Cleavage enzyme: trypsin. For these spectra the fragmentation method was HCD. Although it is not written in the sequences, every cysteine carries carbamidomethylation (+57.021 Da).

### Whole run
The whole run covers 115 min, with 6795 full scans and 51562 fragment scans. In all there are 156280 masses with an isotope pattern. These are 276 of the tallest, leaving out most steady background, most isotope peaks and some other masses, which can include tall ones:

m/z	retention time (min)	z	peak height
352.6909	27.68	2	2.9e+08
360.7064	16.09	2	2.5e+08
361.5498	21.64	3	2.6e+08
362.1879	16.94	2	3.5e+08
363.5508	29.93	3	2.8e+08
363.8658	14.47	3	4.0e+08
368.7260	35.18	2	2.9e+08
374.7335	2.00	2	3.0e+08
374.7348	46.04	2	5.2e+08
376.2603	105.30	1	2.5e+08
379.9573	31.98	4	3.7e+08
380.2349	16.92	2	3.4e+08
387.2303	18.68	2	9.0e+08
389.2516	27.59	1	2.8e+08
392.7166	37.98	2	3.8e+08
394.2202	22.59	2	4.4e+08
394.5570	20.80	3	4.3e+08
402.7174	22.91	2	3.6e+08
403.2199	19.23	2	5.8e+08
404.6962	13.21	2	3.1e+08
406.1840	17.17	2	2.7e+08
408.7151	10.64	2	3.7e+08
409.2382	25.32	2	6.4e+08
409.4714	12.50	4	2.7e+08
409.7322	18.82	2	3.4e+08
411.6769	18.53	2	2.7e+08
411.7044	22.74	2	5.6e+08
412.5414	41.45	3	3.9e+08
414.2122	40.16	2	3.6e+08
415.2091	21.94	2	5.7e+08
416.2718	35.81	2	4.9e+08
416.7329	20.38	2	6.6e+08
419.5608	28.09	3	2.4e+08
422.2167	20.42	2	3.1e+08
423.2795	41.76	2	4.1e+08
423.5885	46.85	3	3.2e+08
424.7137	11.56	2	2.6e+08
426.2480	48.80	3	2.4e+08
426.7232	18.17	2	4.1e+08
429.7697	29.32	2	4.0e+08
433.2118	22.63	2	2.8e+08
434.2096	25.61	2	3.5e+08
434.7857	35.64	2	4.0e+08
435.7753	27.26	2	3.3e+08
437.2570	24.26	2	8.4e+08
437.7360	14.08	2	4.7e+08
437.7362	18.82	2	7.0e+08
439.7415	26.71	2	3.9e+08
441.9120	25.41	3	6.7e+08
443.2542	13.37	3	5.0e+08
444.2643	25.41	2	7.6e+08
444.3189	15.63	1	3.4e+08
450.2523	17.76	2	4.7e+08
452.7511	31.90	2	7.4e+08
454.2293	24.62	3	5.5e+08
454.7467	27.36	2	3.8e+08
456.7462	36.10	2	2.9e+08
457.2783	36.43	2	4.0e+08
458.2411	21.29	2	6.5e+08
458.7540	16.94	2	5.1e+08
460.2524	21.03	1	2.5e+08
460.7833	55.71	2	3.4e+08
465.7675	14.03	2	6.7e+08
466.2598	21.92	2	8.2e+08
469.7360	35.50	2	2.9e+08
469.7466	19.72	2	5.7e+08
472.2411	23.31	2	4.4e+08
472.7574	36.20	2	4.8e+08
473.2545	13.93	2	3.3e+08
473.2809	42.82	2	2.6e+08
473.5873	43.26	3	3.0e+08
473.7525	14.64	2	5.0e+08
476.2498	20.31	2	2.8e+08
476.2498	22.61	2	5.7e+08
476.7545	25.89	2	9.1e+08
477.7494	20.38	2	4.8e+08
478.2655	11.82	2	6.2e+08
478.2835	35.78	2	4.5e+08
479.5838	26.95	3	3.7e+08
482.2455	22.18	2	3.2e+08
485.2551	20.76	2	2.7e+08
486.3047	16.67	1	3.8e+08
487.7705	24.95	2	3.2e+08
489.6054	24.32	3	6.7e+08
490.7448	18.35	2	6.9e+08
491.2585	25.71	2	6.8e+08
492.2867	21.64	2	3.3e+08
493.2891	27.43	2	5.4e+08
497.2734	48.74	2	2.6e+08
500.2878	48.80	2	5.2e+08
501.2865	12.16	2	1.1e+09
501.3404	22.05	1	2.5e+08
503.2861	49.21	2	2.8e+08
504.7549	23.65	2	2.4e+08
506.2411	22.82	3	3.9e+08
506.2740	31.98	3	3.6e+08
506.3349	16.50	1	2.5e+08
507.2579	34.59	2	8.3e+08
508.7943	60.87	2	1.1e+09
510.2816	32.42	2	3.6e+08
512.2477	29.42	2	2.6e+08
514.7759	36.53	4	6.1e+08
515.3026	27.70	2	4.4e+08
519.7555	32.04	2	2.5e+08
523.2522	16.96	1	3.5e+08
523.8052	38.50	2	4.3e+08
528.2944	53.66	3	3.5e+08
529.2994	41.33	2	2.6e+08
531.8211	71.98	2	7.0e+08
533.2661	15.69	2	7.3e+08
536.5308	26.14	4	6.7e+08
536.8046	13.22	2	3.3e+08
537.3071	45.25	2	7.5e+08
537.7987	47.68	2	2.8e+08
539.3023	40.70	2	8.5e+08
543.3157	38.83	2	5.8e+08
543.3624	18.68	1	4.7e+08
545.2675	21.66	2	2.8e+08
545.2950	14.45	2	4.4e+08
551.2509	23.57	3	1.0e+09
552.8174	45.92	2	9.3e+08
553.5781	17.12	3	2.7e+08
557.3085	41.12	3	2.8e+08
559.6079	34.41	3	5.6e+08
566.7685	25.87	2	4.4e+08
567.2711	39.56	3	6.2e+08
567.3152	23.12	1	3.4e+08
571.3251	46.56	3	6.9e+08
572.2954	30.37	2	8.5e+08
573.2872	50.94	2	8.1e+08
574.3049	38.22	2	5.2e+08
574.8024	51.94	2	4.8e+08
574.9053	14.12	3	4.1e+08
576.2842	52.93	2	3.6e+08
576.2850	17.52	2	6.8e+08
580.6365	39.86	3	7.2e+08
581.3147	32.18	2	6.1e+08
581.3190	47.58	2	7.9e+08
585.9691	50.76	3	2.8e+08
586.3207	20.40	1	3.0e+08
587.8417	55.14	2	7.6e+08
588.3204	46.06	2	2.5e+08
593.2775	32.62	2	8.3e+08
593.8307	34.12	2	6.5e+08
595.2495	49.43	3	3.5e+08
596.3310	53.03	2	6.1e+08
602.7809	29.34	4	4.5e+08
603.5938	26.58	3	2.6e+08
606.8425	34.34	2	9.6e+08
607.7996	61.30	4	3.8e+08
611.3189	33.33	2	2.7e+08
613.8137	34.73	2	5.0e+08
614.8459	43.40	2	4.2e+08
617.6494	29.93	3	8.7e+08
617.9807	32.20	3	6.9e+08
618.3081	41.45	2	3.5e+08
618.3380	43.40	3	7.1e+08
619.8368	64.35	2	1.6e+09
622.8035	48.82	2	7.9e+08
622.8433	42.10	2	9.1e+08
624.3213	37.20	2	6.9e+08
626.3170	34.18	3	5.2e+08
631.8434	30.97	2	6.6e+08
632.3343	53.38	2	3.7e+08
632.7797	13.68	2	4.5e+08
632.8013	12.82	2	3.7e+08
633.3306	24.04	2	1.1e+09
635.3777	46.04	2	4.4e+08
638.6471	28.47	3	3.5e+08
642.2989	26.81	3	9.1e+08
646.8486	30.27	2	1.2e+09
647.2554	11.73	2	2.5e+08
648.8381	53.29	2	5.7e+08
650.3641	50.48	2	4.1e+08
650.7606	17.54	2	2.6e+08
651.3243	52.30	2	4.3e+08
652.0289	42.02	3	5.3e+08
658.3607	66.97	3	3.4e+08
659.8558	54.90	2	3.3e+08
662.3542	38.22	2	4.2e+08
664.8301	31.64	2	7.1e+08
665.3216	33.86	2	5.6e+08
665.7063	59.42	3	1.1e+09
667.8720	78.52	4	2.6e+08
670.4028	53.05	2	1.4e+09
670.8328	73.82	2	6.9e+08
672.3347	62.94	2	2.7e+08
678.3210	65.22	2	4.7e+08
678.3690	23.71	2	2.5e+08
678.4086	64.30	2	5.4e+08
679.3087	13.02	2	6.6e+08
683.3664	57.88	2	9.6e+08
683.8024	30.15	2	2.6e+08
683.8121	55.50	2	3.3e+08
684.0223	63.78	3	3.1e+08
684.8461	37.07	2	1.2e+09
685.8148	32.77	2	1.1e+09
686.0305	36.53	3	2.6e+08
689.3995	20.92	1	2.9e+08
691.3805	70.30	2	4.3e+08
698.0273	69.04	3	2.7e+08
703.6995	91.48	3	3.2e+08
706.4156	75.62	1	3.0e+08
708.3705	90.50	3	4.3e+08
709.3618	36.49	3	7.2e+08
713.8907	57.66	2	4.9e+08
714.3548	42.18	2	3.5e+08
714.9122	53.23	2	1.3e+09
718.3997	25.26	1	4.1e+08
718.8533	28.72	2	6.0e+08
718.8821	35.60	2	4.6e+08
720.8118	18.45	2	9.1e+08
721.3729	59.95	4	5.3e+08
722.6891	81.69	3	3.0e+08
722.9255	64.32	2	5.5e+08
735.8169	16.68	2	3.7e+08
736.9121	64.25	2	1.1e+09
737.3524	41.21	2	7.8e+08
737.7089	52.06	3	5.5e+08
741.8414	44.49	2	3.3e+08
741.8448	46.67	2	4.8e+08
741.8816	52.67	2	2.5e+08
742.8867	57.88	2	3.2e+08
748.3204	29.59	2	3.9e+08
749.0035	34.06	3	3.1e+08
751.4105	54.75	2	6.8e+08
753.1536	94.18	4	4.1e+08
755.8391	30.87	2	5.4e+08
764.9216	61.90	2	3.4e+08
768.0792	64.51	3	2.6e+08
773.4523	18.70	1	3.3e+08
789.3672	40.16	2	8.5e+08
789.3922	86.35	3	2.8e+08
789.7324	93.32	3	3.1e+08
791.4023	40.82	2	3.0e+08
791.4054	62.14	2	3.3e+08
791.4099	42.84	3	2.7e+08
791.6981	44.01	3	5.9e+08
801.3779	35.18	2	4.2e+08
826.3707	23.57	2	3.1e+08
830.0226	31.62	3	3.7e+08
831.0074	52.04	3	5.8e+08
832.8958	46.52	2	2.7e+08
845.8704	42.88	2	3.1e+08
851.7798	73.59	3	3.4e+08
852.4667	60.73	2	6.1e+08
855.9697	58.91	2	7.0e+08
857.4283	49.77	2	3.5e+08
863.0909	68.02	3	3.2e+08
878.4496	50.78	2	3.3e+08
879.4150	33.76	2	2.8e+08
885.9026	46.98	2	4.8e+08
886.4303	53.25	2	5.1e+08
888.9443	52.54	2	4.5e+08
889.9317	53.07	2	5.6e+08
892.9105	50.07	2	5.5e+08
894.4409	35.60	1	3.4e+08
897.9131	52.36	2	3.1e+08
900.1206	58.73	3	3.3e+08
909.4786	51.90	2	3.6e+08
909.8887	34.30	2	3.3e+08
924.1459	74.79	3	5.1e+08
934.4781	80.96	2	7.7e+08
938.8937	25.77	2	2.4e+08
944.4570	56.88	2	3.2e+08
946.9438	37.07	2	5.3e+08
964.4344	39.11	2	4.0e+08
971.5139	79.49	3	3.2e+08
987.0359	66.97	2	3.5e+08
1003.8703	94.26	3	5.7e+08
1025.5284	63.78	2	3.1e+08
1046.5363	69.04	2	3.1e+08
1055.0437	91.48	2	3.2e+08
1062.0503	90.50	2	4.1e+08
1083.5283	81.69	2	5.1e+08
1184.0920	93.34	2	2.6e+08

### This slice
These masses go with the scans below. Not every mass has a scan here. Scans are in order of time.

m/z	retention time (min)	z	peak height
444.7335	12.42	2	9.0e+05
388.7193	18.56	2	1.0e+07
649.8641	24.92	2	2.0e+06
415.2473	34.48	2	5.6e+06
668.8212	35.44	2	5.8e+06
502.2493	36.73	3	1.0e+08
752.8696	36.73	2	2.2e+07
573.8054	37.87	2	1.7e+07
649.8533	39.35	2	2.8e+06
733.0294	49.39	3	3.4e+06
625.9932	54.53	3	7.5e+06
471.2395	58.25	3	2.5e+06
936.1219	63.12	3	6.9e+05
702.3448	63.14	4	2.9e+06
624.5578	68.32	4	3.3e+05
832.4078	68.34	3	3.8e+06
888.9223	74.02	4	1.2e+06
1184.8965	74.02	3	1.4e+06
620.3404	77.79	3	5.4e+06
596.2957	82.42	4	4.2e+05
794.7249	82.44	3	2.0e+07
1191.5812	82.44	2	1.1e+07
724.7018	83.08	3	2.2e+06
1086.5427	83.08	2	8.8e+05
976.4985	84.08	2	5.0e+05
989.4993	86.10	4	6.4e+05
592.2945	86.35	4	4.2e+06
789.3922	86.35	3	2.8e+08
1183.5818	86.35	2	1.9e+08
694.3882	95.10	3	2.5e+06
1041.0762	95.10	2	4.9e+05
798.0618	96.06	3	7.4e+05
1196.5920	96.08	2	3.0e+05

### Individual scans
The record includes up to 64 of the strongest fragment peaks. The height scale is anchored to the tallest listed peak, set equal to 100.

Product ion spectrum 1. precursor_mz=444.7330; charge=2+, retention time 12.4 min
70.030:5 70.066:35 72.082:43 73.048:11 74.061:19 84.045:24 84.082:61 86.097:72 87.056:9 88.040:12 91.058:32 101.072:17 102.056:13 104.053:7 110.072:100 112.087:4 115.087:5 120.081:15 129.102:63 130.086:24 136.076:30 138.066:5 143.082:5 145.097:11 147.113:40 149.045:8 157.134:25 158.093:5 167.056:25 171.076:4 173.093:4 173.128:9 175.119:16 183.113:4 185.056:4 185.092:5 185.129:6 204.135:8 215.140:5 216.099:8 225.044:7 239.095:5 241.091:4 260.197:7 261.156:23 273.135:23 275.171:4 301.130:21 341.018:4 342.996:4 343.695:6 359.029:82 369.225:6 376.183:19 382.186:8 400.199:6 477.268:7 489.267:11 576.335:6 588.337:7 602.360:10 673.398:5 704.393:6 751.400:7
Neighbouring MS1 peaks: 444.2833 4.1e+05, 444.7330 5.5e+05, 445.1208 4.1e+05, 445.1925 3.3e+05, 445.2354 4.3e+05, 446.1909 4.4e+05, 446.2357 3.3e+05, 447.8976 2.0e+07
Interpreted peaks: 147.113: y1 +K, 588.337: y5, 751.400: y6 +Y, 301.130: b2 +HY, 129.102: y1-H2O, 130.086: y1-NH3, 273.135: a2, 70.066: imm P, 84.045: imm E-H2O, 84.082: imm K-NH3, 102.056: imm E, 110.072: imm H, 136.076: imm Y
Peptide call: HYPKESK
How sure: speculative

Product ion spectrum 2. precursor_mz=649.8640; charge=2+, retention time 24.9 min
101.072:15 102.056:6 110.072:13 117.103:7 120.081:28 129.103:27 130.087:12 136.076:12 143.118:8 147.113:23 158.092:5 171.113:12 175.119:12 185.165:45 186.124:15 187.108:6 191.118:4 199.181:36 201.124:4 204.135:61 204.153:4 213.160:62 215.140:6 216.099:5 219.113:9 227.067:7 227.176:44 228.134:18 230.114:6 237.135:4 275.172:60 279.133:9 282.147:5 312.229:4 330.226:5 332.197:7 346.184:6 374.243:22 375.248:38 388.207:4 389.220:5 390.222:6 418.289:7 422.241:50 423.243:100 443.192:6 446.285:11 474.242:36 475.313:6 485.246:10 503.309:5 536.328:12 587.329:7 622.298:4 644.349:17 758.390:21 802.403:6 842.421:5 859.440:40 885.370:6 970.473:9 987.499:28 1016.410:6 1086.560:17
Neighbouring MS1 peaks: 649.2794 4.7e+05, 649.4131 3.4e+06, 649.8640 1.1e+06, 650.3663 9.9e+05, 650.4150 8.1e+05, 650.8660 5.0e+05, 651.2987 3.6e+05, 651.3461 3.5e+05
Interpreted peaks: 175.119: y1 +R, 346.184: y3 +NG, 474.242: y5 +GA, 587.329: y6 +I, 644.349: y7 +G, 758.390: y8 +N, 859.440: y9 +T, 987.499: y10 +Q, 1086.560: y11 +V, 213.160: b2 +VL, 312.229: b3 +V, 158.092: y1-NH3, 842.421: y9-NH3, 970.473: y10-NH3, 485.246: y10-H2O²⁺, 185.165: a2, 228.134: GIG internal, 101.072: imm Q
Peptide call: VLVQTNGIGANGR
How sure: firm

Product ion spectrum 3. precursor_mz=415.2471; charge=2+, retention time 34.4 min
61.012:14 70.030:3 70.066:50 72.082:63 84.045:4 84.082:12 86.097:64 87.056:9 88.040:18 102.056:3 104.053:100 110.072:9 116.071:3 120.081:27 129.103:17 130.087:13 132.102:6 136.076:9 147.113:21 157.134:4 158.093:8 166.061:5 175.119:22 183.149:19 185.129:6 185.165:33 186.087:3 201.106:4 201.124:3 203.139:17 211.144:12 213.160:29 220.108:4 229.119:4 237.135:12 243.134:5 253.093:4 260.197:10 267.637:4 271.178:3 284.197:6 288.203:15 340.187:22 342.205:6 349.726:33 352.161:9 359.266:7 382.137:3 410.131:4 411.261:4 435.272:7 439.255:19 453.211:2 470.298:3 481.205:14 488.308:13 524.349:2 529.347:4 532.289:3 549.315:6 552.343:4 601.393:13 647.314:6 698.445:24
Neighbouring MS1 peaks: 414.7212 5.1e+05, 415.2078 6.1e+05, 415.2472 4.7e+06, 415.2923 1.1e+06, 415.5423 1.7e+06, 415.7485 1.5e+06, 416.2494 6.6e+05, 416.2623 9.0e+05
Interpreted peaks: 147.113: y1 +K, 260.197: y2 +L, 359.266: y3 +V, 488.308: y4 +E, 601.393: y5 +I, 698.445: y6 +P, 349.726: y6²⁺, 129.103: y1-H2O, 130.087: y1-NH3, 470.298: y4-H2O, 201.106: a2, 183.149: PI-CO internal, 185.165: VL-CO internal, 201.124: EV-CO internal, 211.144: PI internal, 213.160: VL internal, 229.119: EV internal, 243.134: IE internal, 340.187: PIE internal, 342.205: IEV internal, 439.255: PIEV internal, 552.343: PIEVL internal, 70.066: imm P, 72.082: imm V, 84.045: imm E-H2O, 84.082: imm K-NH3, 86.097: imm L/I, 102.056: imm E, 104.053: imm M
Peptide call: MPIEVLK
How sure: firm
Probable second peptide in the scan: VHDEVDNFLR (3+), giving 175.119: y1, 237.135: b2, 288.203: y2, 352.161: b3, 435.272: y3, 481.205: b4, 549.315: y4

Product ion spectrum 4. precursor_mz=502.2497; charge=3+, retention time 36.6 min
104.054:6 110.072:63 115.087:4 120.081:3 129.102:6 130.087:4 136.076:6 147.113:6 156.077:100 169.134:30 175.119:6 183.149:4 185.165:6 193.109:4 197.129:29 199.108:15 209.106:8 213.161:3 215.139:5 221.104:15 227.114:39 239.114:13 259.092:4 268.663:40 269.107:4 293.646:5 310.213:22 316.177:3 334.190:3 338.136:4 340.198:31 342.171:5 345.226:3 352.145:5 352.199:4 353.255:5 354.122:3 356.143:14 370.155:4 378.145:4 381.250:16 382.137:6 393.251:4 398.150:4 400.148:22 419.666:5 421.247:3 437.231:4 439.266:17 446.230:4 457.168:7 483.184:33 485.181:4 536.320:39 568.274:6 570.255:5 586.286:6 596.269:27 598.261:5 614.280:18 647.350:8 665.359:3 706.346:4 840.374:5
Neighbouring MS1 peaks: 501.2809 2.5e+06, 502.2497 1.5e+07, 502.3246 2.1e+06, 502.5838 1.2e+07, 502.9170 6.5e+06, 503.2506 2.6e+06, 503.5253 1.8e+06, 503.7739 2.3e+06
Interpreted peaks: 156.077: y1 +H, 227.114: y2 +A, 340.198: y3 +L, 439.266: y4 +V, 536.320: y5 +P, 268.663: y5²⁺, 665.359: y6 +E, 446.230: y8²⁺ +PE, 400.148: b3 +MMH, 614.280: b5 +TI, 840.374: b7 +PE, 647.350: y6-H2O, 437.231: y8-H2O²⁺, 382.137: b3-H2O, 483.184: b4-H2O, 596.269: b5-H2O, 586.286: a5, 169.134: PV-CO internal, 185.165: VL-CO internal, 197.129: PV internal, 213.161: VL internal, 215.139: TI internal, 221.104: HT-H2O internal, 239.114: HT internal, 259.092: EE internal, 269.107: MH internal, 310.213: PVL internal, 334.190: HTI-H2O internal, 338.136: PEE-H2O internal, 352.145: MHT-H2O internal, 352.199: HTI internal, 356.143: PEE internal, 370.155: MHT internal, 381.250: PVLA internal, 104.054: imm M, 110.072: imm H
Peptide call: MMHTIPEEPVLAH
How sure: firm

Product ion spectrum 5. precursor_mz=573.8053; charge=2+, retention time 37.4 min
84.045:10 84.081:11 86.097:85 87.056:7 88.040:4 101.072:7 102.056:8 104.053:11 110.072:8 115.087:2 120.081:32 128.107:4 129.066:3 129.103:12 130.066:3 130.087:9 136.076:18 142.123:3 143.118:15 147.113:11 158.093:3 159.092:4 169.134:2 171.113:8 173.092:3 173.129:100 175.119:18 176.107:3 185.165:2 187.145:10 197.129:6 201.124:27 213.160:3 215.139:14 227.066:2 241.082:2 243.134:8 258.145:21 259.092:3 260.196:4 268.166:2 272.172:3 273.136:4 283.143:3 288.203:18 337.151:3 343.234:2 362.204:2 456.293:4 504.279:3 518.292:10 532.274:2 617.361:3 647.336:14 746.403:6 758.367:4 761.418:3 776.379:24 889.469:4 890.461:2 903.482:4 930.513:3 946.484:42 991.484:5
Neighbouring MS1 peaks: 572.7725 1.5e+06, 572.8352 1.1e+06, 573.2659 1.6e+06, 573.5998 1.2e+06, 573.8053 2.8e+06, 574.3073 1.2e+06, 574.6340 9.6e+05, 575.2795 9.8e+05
Interpreted peaks: 175.119: y1 +R, 288.203: y2 +L, 518.292: y4 +TE, 647.336: y5 +E, 776.379: y6 +E, 889.469: y7 +L, 946.484: y8 +G, 201.124: b2 +SL, 258.145: b3 +G, 158.093: y1-NH3, 758.367: y6-H2O, 173.129: a2, 143.118: LG-CO internal, 171.113: LG internal, 215.139: LE-CO internal, 241.082: EE-H2O internal, 243.134: LE internal, 259.092: EE internal, 84.045: imm E-H2O, 86.097: imm L/I, 102.056: imm E
Peptide call: SLGLEETELR
How sure: firm

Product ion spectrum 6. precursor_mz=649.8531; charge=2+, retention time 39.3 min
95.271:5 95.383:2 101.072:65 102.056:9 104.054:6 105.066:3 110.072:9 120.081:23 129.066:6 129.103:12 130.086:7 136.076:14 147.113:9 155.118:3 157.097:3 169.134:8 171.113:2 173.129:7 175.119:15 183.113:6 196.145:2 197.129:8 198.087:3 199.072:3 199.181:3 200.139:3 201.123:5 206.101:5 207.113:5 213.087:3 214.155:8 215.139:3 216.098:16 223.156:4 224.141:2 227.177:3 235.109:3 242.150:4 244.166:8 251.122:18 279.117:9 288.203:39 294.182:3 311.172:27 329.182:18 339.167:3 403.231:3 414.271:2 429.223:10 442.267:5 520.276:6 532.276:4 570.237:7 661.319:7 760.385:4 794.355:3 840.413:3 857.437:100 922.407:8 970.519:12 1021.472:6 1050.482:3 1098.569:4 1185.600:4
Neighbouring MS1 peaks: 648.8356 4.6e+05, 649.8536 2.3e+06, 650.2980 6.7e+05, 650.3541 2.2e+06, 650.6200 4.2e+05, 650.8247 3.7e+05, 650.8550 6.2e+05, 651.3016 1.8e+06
Interpreted peaks: 175.119: y1 +R, 288.203: y2 +I, 403.231: y3 +D, 532.276: y4 +E, 661.319: y5 +E, 760.385: y6 +V, 857.437: y7 +P, 429.223: y7²⁺, 970.519: y8 +L, 1098.569: y9 +Q, 1185.600: y10 +S, 201.123: b2 +IS, 329.182: b3 +Q, 442.267: b4 +L, 840.413: y7-NH3, 183.113: b2-H2O, 311.172: b3-H2O, 173.129: a2, 414.271: a4, 169.134: PV-CO internal, 197.129: PV internal, 198.087: SQ-H2O internal, 214.155: QL-CO internal, 216.098: SQ internal, 242.150: QL internal, 570.237: PVEED internal, 101.072: imm Q, 102.056: imm E
Peptide call: ISQLPVEEDIR
How sure: firm

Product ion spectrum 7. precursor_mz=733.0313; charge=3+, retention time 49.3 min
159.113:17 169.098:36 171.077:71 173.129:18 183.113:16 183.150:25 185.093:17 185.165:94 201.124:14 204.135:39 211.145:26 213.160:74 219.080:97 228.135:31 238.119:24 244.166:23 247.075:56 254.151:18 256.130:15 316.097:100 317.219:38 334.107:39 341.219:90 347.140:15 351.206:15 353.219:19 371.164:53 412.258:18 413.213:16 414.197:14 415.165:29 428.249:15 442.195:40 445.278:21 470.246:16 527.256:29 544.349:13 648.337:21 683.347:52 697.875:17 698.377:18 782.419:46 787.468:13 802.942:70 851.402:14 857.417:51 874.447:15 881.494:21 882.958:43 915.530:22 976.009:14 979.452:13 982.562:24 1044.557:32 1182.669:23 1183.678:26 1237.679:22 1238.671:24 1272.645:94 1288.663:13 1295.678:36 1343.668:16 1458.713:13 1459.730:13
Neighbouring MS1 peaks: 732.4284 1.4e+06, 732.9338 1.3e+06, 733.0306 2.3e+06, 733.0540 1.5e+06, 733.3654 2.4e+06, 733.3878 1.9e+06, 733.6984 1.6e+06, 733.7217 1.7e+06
Interpreted peaks: 204.135: y2 +GK, 317.219: y3 +I, 159.113: y3²⁺, 445.278: y4 +Q, 544.349: y5 +V, 787.468: y8 +GSV, 915.530: y10 +GA, 1295.678: y14, 648.337: y14²⁺, 697.875: y15²⁺ +V, 802.942: y17²⁺ +PL, 882.958: y18²⁺ +C, 976.009: y20²⁺ +SV, 247.075: b2 +DM, 334.107: b3 +S, 428.249: y4-NH3, 874.447: y18-NH3²⁺, 316.097: b3-H2O, 415.165: b4-H2O, 219.080: a2, 341.219: VQI internal, 347.140: SVC internal, 470.246: VCPL internal, 698.377: y15²⁺ 13C
Peptide call: DMSVCPLVGGHEGAGSVVQIGK
How sure: firm

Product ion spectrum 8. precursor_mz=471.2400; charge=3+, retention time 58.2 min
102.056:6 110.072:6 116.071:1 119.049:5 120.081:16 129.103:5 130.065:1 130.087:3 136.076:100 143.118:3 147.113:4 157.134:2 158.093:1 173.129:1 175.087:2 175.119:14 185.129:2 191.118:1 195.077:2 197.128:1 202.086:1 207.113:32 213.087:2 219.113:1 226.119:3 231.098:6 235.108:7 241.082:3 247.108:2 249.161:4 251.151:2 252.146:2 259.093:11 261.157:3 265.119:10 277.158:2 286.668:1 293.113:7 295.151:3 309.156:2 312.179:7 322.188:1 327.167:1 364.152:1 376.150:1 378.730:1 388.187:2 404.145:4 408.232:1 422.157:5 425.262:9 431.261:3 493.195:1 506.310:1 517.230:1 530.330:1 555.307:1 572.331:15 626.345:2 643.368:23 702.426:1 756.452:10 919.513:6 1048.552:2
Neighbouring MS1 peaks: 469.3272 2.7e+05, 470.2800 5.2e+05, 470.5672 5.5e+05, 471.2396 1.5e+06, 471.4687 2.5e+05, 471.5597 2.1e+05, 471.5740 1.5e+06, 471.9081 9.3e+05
Interpreted peaks: 175.119: y1 +R, 312.179: y2 +H, 425.262: y3 +L, 572.331: y4 +F, 286.668: y4²⁺, 643.368: y5 +A, 322.188: y5²⁺, 756.452: y6 +L, 378.730: y6²⁺, 919.513: y7 +Y, 1048.552: y8 +E, 235.108: b2 +AY, 364.152: b3 +E, 493.195: b4 +E, 158.093: y1-NH3, 295.151: y2-NH3, 408.232: y3-NH3, 555.307: y4-NH3, 626.345: y5-NH3, 207.113: a2, 157.134: LA-CO internal, 185.129: LA internal, 191.118: AF-CO internal, 219.113: AF internal, 231.098: EE-CO internal, 241.082: EE-H2O internal, 251.151: LH internal, 259.093: EE internal, 265.119: YE-CO internal, 293.113: YE internal, 404.145: YEE-H2O internal, 422.157: YEE internal, 102.056: imm E, 110.072: imm H, 120.081: imm F, 136.076: imm Y
Peptide call: AYEEYLAFLHR
How sure: firm

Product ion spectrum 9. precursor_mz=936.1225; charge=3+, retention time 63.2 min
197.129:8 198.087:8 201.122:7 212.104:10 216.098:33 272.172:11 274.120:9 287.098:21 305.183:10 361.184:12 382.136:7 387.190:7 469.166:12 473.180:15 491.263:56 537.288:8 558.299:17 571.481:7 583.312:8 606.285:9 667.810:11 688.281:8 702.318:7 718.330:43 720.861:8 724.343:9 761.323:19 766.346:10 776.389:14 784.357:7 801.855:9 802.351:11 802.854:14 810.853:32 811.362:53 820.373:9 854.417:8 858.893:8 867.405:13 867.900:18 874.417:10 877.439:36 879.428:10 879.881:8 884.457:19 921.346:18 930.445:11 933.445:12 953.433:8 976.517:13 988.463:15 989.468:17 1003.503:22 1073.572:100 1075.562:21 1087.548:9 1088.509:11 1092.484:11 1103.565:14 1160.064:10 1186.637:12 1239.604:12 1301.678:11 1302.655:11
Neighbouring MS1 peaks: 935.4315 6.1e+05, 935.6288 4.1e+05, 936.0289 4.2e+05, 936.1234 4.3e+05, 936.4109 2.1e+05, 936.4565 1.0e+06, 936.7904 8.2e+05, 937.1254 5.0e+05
Interpreted peaks: 305.183: y3 +GTK, 491.263: y4 +W, 606.285: y5 +D, 776.389: y7 +GL, 877.439: y8 +T, 976.517: y9 +V, 1073.572: y10 +P, 537.288: y10²⁺, 1186.637: y11 +L, 1301.678: y12 +D, 884.457: y16²⁺, 1003.503: y18²⁺ +HT, 1103.565: y20²⁺ +SI, 287.098: b3 +NGD, 473.180: b4 +W, 688.281: b6 +QS, 810.853: b14²⁺, 867.405: b15²⁺ +L, 801.855: b14-H2O²⁺, 802.351: b14-NH3²⁺, 858.893: b15-NH3²⁺, 930.445: precursor-NH3³⁺, 197.129: PV internal, 198.087: QS-H2O internal, 201.122: SI internal, 216.098: QS internal, 382.136: EHD internal, 387.190: TGLD internal, 469.166: SEHD internal, 583.312: PVTGLD internal, 802.854: b14-NH3²⁺ 13C, 867.900: b15²⁺ 13C
Peptide call: NGDWQSIHTLSEHDLPVTGLDWGTK
How sure: firm

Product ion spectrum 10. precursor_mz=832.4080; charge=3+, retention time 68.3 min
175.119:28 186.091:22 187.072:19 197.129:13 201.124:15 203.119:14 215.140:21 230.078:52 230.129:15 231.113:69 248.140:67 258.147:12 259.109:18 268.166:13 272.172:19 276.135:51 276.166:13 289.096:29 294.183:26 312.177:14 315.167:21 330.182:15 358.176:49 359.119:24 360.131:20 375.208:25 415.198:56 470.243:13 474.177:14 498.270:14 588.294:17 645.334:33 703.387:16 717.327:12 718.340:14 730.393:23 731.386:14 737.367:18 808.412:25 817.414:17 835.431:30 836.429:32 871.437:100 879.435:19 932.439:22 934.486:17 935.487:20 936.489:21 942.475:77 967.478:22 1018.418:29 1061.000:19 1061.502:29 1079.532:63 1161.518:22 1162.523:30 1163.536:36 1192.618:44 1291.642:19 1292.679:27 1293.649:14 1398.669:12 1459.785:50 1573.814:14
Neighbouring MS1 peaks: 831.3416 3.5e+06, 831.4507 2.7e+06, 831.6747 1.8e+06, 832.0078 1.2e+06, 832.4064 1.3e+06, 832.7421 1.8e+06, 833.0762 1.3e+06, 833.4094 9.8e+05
Interpreted peaks: 294.183: y2 +FK, 498.270: y4 +GF, 645.334: y5 +F, 871.437: y7 +PE, 942.475: y8 +A, 1079.532: y9 +H, 1192.618: y10 +L, 1459.785: y13 +PAV, 730.393: y13²⁺, 1573.814: y14 +N, 1061.000: y19²⁺, 276.135: b2 +QF, 375.208: b3 +V, 588.294: y10-NH3²⁺, 259.109: b2-NH3, 358.176: b3-NH3, 415.198: b4-NH3, 1018.418: b9-H2O, 1398.669: b13-H2O, 248.140: a2, 268.166: PAV internal, 289.096: CQ internal, 474.177: CQAN internal, 1061.502: y19²⁺ 13C
Peptide call: QFVGMCQANPAVLHAPEFGFFK
How sure: firm

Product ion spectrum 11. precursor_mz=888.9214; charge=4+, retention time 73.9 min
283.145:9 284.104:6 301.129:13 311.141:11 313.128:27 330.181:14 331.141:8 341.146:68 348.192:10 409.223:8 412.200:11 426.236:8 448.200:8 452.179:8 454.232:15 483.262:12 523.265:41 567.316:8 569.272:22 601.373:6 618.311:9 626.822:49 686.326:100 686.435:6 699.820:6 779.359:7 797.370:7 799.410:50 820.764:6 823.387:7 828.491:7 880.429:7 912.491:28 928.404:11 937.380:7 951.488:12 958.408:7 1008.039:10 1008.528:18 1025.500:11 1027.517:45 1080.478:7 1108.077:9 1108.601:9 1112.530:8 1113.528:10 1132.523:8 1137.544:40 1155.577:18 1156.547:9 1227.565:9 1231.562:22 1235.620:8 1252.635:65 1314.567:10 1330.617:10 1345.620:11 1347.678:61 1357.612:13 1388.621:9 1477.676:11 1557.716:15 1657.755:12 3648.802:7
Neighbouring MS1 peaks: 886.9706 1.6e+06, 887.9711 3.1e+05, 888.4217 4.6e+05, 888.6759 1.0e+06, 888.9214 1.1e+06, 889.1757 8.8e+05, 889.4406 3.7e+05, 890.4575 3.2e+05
Interpreted peaks: 523.265: y4, 686.326: y5 +Y, 799.410: y6 +I, 912.491: y7 +L, 1027.517: y8 +D, 1155.577: y9 +Q, 1252.635: y10 +P, 626.822: y10²⁺, 348.192: b3 +ISF, 958.408: b18²⁺, 1235.620: y10-NH3, 618.311: y10-NH3²⁺, 330.181: b3-H2O, 283.145: FY-CO internal, 311.141: FY internal, 341.146: PQD internal, 454.232: PQDL internal, 567.316: PQDLI internal
Peptide call: ISFYMTSFGEEGN[Deamidated]HVGSAAALEPQDLIYGQYR via the M+1 peak
How sure: fair
Close rivals: ISFYMTSFGEEGNHVGSAAALEPQDLIYGQYR via the M+2 peak (speculative)
The 1 Da shift has two readings: isotope or deamidation.

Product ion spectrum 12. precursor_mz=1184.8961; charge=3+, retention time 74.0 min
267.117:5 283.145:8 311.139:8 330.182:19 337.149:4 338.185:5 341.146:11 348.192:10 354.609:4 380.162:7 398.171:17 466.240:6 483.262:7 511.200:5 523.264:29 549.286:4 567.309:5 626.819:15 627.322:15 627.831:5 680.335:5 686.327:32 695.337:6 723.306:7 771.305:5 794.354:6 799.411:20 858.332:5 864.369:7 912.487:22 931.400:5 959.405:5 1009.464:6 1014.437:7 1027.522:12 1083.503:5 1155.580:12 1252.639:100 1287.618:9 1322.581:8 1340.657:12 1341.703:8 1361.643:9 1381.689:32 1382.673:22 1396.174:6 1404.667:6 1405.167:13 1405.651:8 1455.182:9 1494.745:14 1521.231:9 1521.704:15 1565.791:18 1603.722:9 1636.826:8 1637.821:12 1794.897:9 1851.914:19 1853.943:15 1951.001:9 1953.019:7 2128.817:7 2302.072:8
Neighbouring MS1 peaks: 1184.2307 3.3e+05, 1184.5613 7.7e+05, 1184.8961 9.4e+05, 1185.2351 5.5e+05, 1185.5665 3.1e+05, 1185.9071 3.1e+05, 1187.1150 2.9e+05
Interpreted peaks: 338.185: y2 +YR, 466.240: y3 +Q, 523.264: y4 +G, 686.327: y5 +Y, 799.411: y6 +I, 912.487: y7 +L, 1027.522: y8 +D, 1155.580: y9 +Q, 1252.639: y10 +P, 626.819: y10²⁺, 1381.689: y11 +E, 1494.745: y12 +L, 1565.791: y13 +A, 1636.826: y14 +A, 1794.897: y16 +SA, 1851.914: y17 +G, 1951.001: y18 +V, 1287.618: y24²⁺, 1404.667: y26²⁺ +SF, 1455.182: y27²⁺ +T, 348.192: b3 +ISF, 1396.174: y26-NH3²⁺, 330.182: b3-H2O, 283.145: FY-CO internal, 311.139: FY internal, 341.146: PQD internal, 380.162: SFY-H2O internal, 398.171: SFY internal, 627.322: y10²⁺ 13C, 1405.167: y26²⁺ 13C, 1637.821: y14 13C
Peptide call: ISFYMTSFGEEGNHVGSAAALEPQDLIYGQYR via the M+2 peak
How sure: firm

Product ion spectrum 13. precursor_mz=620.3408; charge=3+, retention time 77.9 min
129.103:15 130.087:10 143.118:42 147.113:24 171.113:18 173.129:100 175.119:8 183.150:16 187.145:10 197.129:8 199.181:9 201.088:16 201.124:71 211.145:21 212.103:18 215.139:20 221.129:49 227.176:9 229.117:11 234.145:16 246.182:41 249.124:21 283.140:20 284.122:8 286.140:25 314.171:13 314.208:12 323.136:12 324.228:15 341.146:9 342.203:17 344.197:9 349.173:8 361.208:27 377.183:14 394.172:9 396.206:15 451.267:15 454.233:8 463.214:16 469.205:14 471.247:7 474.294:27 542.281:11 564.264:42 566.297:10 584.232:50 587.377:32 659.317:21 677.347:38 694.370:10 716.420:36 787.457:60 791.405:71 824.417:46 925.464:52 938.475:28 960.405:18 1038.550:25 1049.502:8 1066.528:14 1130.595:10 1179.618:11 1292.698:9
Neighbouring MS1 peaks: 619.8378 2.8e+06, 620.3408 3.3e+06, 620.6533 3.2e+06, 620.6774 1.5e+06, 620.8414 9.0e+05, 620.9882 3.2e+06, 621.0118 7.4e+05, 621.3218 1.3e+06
Interpreted peaks: 175.119: y1 +R, 451.267: y3 +IY, 566.297: y4 +D, 791.405: y6 +PQ, 396.206: y6²⁺, 938.475: y7 +F, 1066.528: y8 +Q, 1179.618: y9 +L, 1292.698: y10 +L, 171.113: b2 +GI, 286.140: b3 +D, 454.233: b5 +AP, 1049.502: y8-NH3, 143.118: a2
Peptide call: GIDAPILLQFPQDIYR
How sure: firm
Probable second peptide in the scan: TFQPNAADDLAELLDVK (3+), giving 147.113: y1, 246.182: y2, 249.124: b2, 361.208: y3, 377.183: b3, 474.294: y4, 587.377: y5, 659.317: b6, 716.420: y6, 787.457: y7, 960.405: b9, 1130.595: y10

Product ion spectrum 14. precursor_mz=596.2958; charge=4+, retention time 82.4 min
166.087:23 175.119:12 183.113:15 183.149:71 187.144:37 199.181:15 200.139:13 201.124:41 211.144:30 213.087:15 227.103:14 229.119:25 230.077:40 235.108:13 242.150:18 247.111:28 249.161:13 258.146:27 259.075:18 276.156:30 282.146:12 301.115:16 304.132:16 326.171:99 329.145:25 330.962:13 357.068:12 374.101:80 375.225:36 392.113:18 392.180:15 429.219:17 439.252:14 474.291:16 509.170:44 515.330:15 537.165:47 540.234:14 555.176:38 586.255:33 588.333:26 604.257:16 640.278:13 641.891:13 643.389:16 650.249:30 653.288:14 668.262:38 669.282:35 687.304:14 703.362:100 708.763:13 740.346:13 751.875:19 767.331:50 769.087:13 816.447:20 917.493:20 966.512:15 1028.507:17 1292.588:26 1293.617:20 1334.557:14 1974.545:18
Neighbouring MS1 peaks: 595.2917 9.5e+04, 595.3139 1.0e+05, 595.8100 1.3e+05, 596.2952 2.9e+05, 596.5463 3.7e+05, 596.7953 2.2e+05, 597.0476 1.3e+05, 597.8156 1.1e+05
Interpreted peaks: 276.156: y2 +EK, 375.225: y3 +V, 474.291: y4 +V, 588.333: y5 +N, 703.362: y6 +D, 816.447: y7 +I, 917.493: y8 +T, 751.875: y13²⁺, 392.113: b3 +EM[Oxidation]D, 555.176: b4 +Y, 668.262: b5 +I, 767.331: b6 +V, 258.146: y2-H2O, 213.087: b2-CH4SO, 259.075: b2-H2O, 374.101: b3-H2O, 537.165: b4-H2O, 650.249: b5-H2O, 326.171: PID internal, 329.145: DNV internal, 392.180: DYI internal, 439.252: LPID internal, 586.255: PIDME internal, 687.304: PIDMET internal
Peptide call: EM[Oxidation]DYIVLPIDMETIDNVVEK
How sure: firm

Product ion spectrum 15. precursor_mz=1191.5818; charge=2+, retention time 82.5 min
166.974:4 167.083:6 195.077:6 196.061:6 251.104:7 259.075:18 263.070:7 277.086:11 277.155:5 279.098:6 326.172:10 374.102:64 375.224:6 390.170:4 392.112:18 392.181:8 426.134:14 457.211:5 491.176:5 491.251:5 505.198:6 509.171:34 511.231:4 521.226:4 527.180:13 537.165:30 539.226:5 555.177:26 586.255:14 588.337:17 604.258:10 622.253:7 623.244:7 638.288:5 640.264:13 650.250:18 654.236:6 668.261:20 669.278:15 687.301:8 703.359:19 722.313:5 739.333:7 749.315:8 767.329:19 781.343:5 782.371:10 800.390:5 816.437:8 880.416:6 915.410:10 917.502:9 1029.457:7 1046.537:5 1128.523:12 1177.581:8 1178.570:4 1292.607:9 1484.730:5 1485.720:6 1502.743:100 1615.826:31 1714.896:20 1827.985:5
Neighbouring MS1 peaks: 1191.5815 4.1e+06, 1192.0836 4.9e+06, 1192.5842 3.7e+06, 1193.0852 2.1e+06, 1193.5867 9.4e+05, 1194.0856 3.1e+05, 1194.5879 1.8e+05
The same neutral mass as scan 14, at another charge and at about the same time. Shared peaks include scan 14's b3, b4, b5, b6, y3, y5, y6 and y8.
Interpreted peaks: 375.224: y3 +VEK, 588.337: y5 +NV, 703.359: y6 +D, 917.502: y8 +TI, 1046.537: y9 +E, 1177.581: y10 +M, 1292.607: y11 +D, 1502.743: y13 +PI, 1615.826: y14 +L, 1714.896: y15 +V, 1827.985: y16 +I, 277.086: b2 +EM[Oxidation], 392.112: b3 +D, 555.177: b4 +Y, 668.261: b5 +I, 767.329: b6 +V, 880.416: b7 +L, 638.288: y11-NH3²⁺, 1484.730: y13-H2O, 1485.720: y13-NH3, 259.075: b2-H2O, 374.102: b3-H2O, 491.176: b4-CH4SO, 537.165: b4-H2O, 604.258: b5-CH4SO, 650.250: b5-H2O, 749.315: b6-H2O, 527.180: a4, 640.264: a5, 739.333: a6, 251.104: DY-CO internal, 263.070: M[Oxidation]D internal, 277.155: YI internal, 279.098: DY internal, 326.172: PID internal, 392.181: DYI internal, 426.134: M[Oxidation]DY internal, 457.211: PIDM internal, 491.251: DYIV internal, 586.255: PIDME internal, 687.301: PIDMET internal
Peptide call: EM[Oxidation]DYIVLPIDMETIDNVVEK
How sure: firm

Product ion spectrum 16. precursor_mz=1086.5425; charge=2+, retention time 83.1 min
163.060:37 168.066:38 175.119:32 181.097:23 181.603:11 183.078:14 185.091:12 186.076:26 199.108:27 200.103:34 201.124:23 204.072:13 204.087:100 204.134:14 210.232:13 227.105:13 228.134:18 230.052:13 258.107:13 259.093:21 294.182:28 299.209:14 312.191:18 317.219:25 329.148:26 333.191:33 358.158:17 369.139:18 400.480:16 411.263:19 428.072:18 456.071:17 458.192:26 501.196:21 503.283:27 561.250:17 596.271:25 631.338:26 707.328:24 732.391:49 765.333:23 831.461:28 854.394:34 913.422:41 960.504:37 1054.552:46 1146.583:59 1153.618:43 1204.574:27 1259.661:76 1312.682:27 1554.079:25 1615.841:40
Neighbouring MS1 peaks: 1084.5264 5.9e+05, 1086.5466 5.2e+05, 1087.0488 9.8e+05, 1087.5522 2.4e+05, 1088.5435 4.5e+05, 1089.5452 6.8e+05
Interpreted peaks: 204.134: y2 +GK, 317.219: y3 +L, 503.283: y5 +GE, 631.338: y6 +Q, 732.391: y7 +T, 831.461: y8 +V, 960.504: y9 +E, 1146.583: y10 +W, 1259.661: y11 +L, 1615.841: y14 +ENI, 200.103: b2 +AQ, 329.148: b3 +E, 458.192: b4 +E, 913.422: b8, 299.209: y3-H2O, 183.078: b2-NH3
Peptide call: AQEEVENILWEVTQGELGK
How sure: good

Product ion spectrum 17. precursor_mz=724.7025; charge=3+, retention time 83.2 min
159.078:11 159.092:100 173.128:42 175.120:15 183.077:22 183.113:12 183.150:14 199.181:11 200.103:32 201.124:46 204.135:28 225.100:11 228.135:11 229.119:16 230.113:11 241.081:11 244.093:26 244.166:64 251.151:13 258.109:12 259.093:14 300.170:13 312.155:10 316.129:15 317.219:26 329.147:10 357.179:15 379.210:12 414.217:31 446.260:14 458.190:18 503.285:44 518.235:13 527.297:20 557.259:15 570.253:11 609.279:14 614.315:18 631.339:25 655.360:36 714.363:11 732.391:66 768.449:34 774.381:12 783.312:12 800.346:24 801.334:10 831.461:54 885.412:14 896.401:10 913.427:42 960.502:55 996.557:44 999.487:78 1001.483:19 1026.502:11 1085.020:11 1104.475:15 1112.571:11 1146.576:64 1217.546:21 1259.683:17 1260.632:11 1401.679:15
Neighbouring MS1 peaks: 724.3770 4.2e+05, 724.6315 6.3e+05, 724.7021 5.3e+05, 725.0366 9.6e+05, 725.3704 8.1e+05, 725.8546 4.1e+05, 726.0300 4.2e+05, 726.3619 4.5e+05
The same neutral mass as scan 16, at another charge and at about the same time. Shared peaks include that scan's y3, y5, y6, y7, y8, y9, y10 and y11.
Interpreted peaks: 204.135: y2 +GK, 317.219: y3 +L, 446.260: y4 +E, 503.285: y5 +G, 631.339: y6 +Q, 732.391: y7 +T, 831.461: y8 +V, 960.502: y9 +E, 1146.576: y10 +W, 1259.683: y11 +L, 200.103: b2 +AQ, 329.147: b3 +E, 458.190: b4 +E, 557.259: b5 +V, 800.346: b7 +EN, 913.427: b8 +I, 1026.502: b9 +L, 614.315: y6-NH3, 183.077: b2-NH3, 783.312: b7-NH3, 896.401: b8-NH3, 173.128: VT-CO internal, 183.113: VT-H2O internal, 201.124: VT internal, 228.135: NI internal, 229.119: EV internal, 230.113: TQ internal, 241.081: EE-H2O internal, 244.093: EN internal, 258.109: QE internal, 259.093: EE internal, 300.170: LW internal, 316.129: WE internal, 357.179: ENI internal, 527.297: NILW internal, 159.092: imm W
Peptide call: AQEEVENILWEVTQGELGK
How sure: firm

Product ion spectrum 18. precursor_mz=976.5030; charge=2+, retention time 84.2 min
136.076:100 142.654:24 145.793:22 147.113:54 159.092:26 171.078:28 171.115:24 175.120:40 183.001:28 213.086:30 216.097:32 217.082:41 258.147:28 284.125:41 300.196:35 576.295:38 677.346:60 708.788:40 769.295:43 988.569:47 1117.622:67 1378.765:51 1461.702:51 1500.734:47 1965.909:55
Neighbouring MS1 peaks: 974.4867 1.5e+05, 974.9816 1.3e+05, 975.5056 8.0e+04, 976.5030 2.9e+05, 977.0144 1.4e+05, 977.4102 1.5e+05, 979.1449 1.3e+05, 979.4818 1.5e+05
Interpreted peaks: 147.113: y1 +K, 576.295: y6, 677.346: y7 +T, 988.569: y10 +VIV, 1117.622: y11 +E, 217.082: b2 +SE, 258.147: VTG internal
Peptide call: SEN[Deamidated]GSVFLEVIVTGADVSK
How sure: fair
Close rivals: SENGSVFLEVIVTGADVSK via the M+1 peak (speculative)
The 1 Da shift has two readings: isotope or deamidation.

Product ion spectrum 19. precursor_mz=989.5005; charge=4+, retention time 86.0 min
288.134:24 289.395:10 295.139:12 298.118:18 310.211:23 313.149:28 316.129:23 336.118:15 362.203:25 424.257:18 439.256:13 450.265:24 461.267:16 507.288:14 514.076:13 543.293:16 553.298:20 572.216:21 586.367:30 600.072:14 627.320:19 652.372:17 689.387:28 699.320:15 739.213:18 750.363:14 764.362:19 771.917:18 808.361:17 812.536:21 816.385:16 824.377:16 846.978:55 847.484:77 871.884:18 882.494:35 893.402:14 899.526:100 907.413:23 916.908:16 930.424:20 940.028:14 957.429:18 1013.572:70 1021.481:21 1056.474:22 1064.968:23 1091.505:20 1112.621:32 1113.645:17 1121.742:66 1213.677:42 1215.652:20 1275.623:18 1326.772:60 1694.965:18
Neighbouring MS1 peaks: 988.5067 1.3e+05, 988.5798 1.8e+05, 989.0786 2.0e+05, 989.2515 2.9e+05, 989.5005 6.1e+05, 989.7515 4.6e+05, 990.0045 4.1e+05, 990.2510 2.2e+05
Interpreted peaks: 362.203: y3 +SQK, 461.267: y4 +V, 689.387: y6 +VE, 899.526: y8 +PI, 450.265: y8²⁺, 1013.572: y9 +N, 507.288: y9²⁺, 1112.621: y10 +V, 1213.677: y11 +T, 1326.772: y12 +I, 1275.623: y35³⁺, 316.129: b2 +EW, 1064.968: b19²⁺, 882.494: y8-NH3, 940.028: y18-H2O²⁺, 298.118: b2-H2O, 1056.474: b19-NH3²⁺, 288.134: a2, 295.139: PSQ-H2O internal, 310.211: PIV internal, 313.149: PSQ internal, 424.257: VNPI internal, 439.256: PIVE internal
Peptide call: EWPSQPHEQTFTGEGFAQAVEGTIITVNPIVEVSQK via the M+1 peak
How sure: good

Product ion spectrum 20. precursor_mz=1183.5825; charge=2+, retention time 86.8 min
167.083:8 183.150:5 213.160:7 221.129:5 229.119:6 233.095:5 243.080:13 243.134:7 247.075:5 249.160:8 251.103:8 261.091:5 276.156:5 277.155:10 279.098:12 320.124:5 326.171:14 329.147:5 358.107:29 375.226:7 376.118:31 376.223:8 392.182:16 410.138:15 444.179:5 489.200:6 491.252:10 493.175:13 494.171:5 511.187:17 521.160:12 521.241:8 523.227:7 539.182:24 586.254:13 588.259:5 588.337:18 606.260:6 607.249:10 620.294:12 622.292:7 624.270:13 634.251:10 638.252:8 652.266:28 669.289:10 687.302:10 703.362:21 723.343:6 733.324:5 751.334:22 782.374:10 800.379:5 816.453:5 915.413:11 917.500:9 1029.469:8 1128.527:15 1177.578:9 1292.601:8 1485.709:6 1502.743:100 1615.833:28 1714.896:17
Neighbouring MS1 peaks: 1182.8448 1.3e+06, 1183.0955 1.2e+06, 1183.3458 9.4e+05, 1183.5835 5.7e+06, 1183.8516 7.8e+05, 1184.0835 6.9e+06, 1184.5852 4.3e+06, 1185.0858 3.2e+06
Relative to scan 15, the neutral mass is about 16.00 Da lighter. Recurring here: scan 15's y5, y6, y8, y10, y11, y13, y14 and y15. Shifted by that mass: scan 15's b2 to 261.091, b3 to 376.118, b4 to 539.182, b5 to 652.266, b6 to 751.334.
Interpreted peaks: 276.156: y2 +EK, 375.226: y3 +V, 588.337: y5 +NV, 703.362: y6 +D, 816.453: y7 +I, 917.500: y8 +T, 1177.578: y10 +ME, 1292.601: y11 +D, 1502.743: y13 +PI, 1615.833: y14 +L, 1714.896: y15 +V, 261.091: b2 +EM, 376.118: b3 +D, 539.182: b4 +Y, 652.266: b5 +I, 751.334: b6 +V, 1485.709: y13-NH3, 243.080: b2-H2O, 358.107: b3-H2O, 634.251: b5-H2O, 733.324: b6-H2O, 233.095: a2, 511.187: a4, 624.270: a5, 723.343: a6, 213.160: IV internal, 229.119: ID internal, 247.075: MD internal, 249.160: YI-CO internal, 251.103: DY-CO internal, 277.155: YI internal, 279.098: DY internal, 326.171: PID internal, 329.147: DNV internal, 376.223: YIV internal, 392.182: DYI internal, 410.138: MDY internal, 489.200: IDME internal, 491.252: DYIV internal, 523.227: MDYI internal, 586.254: PIDME internal, 687.302: PIDMET internal
Peptide call: EMDYIVLPIDMETIDNVVEK
How sure: firm

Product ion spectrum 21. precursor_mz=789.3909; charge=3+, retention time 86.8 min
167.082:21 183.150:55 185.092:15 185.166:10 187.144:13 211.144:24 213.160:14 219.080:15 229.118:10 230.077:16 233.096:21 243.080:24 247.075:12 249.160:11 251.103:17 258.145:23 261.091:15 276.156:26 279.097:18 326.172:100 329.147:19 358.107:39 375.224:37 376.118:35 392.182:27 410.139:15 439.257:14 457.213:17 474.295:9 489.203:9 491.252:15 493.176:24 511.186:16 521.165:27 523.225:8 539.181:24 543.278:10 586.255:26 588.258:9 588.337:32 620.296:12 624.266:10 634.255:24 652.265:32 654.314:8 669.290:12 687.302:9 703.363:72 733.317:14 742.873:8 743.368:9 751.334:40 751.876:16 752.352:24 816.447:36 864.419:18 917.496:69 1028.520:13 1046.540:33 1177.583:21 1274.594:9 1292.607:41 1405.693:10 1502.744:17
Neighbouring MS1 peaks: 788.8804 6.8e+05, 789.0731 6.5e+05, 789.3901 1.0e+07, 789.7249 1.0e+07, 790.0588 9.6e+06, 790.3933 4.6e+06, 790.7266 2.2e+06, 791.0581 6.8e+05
The same neutral mass as scan 20, in a different charge state and at about the same time. The peaks in common include scan 20's y3, y5, y6, y7, y8, y10, y11 and y13.
Interpreted peaks: 276.156: y2 +EK, 375.224: y3 +V, 474.295: y4 +V, 588.337: y5 +N, 703.363: y6 +D, 816.447: y7 +I, 917.496: y8 +T, 1046.540: y9 +E, 1177.583: y10 +M, 1292.607: y11 +D, 1405.693: y12 +I, 1502.744: y13 +P, 751.876: y13²⁺, 261.091: b2 +EM, 376.118: b3 +D, 539.181: b4 +Y, 652.265: b5 +I, 751.334: b6 +V, 864.419: b7 +L, 258.145: y2-H2O, 1028.520: y9-H2O, 1274.594: y11-H2O, 742.873: y13-H2O²⁺, 743.368: y13-NH3²⁺, 243.080: b2-H2O, 358.107: b3-H2O, 634.255: b5-H2O, 733.317: b6-H2O, 233.096: a2, 511.186: a4, 624.266: a5, 183.150: LP-CO internal, 185.166: IV-CO internal, 211.144: LP internal, 213.160: IV internal, 219.080: MD-CO internal, 229.118: ID internal, 230.077: DN internal, 247.075: MD internal, 251.103: DY-CO internal, 279.097: DY internal, 326.172: PID internal, 329.147: DNV internal, 392.182: DYI internal, 410.139: MDY internal, 439.257: LPID internal, 457.213: PIDM internal, 489.203: IDME internal, 491.252: DYIV internal, 523.225: MDYI internal, 586.255: PIDME internal, 687.302: PIDMET internal
Peptide call: EMDYIVLPIDMETIDNVVEK
How sure: firm

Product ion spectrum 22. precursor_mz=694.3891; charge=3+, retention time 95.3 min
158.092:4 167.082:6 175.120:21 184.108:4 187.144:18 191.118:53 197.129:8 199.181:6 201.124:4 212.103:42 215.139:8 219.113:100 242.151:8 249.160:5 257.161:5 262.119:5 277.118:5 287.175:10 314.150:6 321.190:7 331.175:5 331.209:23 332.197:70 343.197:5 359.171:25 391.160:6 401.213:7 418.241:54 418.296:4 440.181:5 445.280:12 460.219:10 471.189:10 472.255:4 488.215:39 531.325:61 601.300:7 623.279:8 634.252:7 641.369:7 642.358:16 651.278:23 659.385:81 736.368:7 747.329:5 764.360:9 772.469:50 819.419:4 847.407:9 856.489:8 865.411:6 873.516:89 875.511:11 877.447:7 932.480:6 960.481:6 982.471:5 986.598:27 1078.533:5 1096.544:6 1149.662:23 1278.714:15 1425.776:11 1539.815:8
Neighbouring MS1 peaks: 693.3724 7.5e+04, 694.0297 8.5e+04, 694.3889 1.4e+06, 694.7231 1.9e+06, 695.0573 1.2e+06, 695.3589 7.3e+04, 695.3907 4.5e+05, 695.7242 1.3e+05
Interpreted peaks: 175.120: y1 +R, 331.209: y3 +GV, 418.241: y4 +S, 531.325: y5 +L, 659.385: y6 +Q, 772.469: y7 +L, 873.516: y8 +T, 986.598: y9 +I, 1149.662: y10 +Y, 1278.714: y11 +E, 1425.776: y12 +F, 1539.815: y13 +N, 219.113: b2 +AF, 332.197: b3 +L, 445.280: b4 +L, 932.480: b8, 158.092: y1-NH3, 257.161: y2-NH3, 401.213: y4-NH3, 641.369: y6-H2O, 642.358: y6-NH3, 321.190: y6-H2O²⁺, 856.489: y8-NH3, 1078.533: b9-NH3, 191.118: a2, 184.108: PN-CO internal, 187.144: IT-CO internal, 197.129: IT-H2O internal, 201.124: LS internal, 212.103: PN internal, 215.139: IT internal, 242.151: LQ internal, 262.119: NF internal, 277.118: FE internal, 343.197: TLQ internal, 359.171: PNF internal, 391.160: NFE internal, 440.181: FEY internal, 472.255: LPNF internal, 488.215: PNFE internal, 651.278: PNFEY internal, 764.360: PNFEYI internal
Peptide call: AFLLPNFEYITLQLSGVR
How sure: firm

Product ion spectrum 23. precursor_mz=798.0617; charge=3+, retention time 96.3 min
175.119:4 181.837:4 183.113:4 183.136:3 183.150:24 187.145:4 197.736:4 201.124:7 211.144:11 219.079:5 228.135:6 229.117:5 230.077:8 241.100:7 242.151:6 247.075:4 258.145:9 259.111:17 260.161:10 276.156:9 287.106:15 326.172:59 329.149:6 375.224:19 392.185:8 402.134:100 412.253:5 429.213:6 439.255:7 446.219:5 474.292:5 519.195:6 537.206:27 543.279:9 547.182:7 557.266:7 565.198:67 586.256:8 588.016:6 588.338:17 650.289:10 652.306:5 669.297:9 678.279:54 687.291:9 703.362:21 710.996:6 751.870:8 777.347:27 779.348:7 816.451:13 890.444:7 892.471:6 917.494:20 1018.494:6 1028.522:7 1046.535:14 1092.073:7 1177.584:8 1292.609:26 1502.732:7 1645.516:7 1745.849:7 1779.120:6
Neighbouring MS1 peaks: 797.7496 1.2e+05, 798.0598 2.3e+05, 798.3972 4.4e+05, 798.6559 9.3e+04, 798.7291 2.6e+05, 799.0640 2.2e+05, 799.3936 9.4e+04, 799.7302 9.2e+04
Compared with scan 21, the neutral mass is about 26.01 Da heavier. Shared peaks include scan 21's y6, y7, y8, y9, y10, y11, y13 and y13²⁺. Shifted by that mass: scan 21's b2 to 287.106, b3 to 402.134, b4 to 565.198, b5 to 678.279, b6 to 777.347.
Interpreted peaks: 276.156: y2 +EK, 375.224: y3 +V, 474.292: y4 +V, 588.338: y5 +N, 703.362: y6 +D, 816.451: y7 +I, 917.494: y8 +T, 1046.535: y9 +E, 1177.584: y10 +M, 1292.609: y11 +D, 1502.732: y13 +PI, 751.870: y13²⁺, 287.106: b2 +[Delta:H(2)C(2)]-EM, 402.134: b3 +D, 565.198: b4 +Y, 678.279: b5 +I, 777.347: b6 +V, 890.444: b7 +L, 258.145: y2-H2O, 1028.522: y9-H2O, 547.182: b4-H2O, 259.111: a2, 650.289: a5, 183.150: LP-CO internal, 201.124: ID-CO internal, 211.144: LP internal, 219.079: MD-CO internal, 229.117: ID internal, 230.077: DN internal, 247.075: MD internal, 326.172: PID internal, 329.149: DNV internal, 392.185: DYI internal, 439.255: LPID internal, 586.256: PIDME internal
Peptide call: [Delta:H(2)C(2)]-EMDYIVLPIDMETIDNVVEK
How sure: good

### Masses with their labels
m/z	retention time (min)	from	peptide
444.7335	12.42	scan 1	HYPKESK (only a guess)
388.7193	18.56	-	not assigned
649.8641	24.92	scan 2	VLVQTNGIGANGR
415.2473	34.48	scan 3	MPIEVLK
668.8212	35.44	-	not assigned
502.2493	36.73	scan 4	MMHTIPEEPVLAH
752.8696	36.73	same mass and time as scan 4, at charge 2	MMHTIPEEPVLAH
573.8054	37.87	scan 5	SLGLEETELR
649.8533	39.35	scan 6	ISQLPVEEDIR
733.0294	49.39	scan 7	DMSVCPLVGGHEGAGSVVQIGK
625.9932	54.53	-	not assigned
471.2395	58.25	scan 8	AYEEYLAFLHR
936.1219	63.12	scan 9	NGDWQSIHTLSEHDLPVTGLDWGTK
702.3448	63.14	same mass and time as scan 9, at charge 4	NGDWQSIHTLSEHDLPVTGLDWGTK
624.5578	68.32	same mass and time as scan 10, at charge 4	QFVGMCQANPAVLHAPEFGFFK
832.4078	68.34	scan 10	QFVGMCQANPAVLHAPEFGFFK
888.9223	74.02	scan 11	ISFYMTSFGEEGN[Deamidated]HVGSAAALEPQDLIYGQYR via the M+1 peak (uncertain)
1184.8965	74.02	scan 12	ISFYMTSFGEEGNHVGSAAALEPQDLIYGQYR via the M+2 peak
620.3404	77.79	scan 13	GIDAPILLQFPQDIYR
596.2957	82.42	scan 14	EM[Oxidation]DYIVLPIDMETIDNVVEK
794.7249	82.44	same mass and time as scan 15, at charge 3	EM[Oxidation]DYIVLPIDMETIDNVVEK
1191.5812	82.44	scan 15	EM[Oxidation]DYIVLPIDMETIDNVVEK
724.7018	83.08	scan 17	AQEEVENILWEVTQGELGK
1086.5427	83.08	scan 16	AQEEVENILWEVTQGELGK
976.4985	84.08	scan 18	SEN[Deamidated]GSVFLEVIVTGADVSK (uncertain)
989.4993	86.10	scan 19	EWPSQPHEQTFTGEGFAQAVEGTIITVNPIVEVSQK via the M+1 peak
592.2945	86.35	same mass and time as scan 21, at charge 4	EMDYIVLPIDMETIDNVVEK
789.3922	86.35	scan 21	EMDYIVLPIDMETIDNVVEK
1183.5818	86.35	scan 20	EMDYIVLPIDMETIDNVVEK
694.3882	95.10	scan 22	AFLLPNFEYITLQLSGVR
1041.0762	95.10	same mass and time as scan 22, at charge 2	AFLLPNFEYITLQLSGVR
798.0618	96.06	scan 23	[Delta:H(2)C(2)]-EMDYIVLPIDMETIDNVVEK
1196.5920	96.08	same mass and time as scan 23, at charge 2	[Delta:H(2)C(2)]-EMDYIVLPIDMETIDNVVEK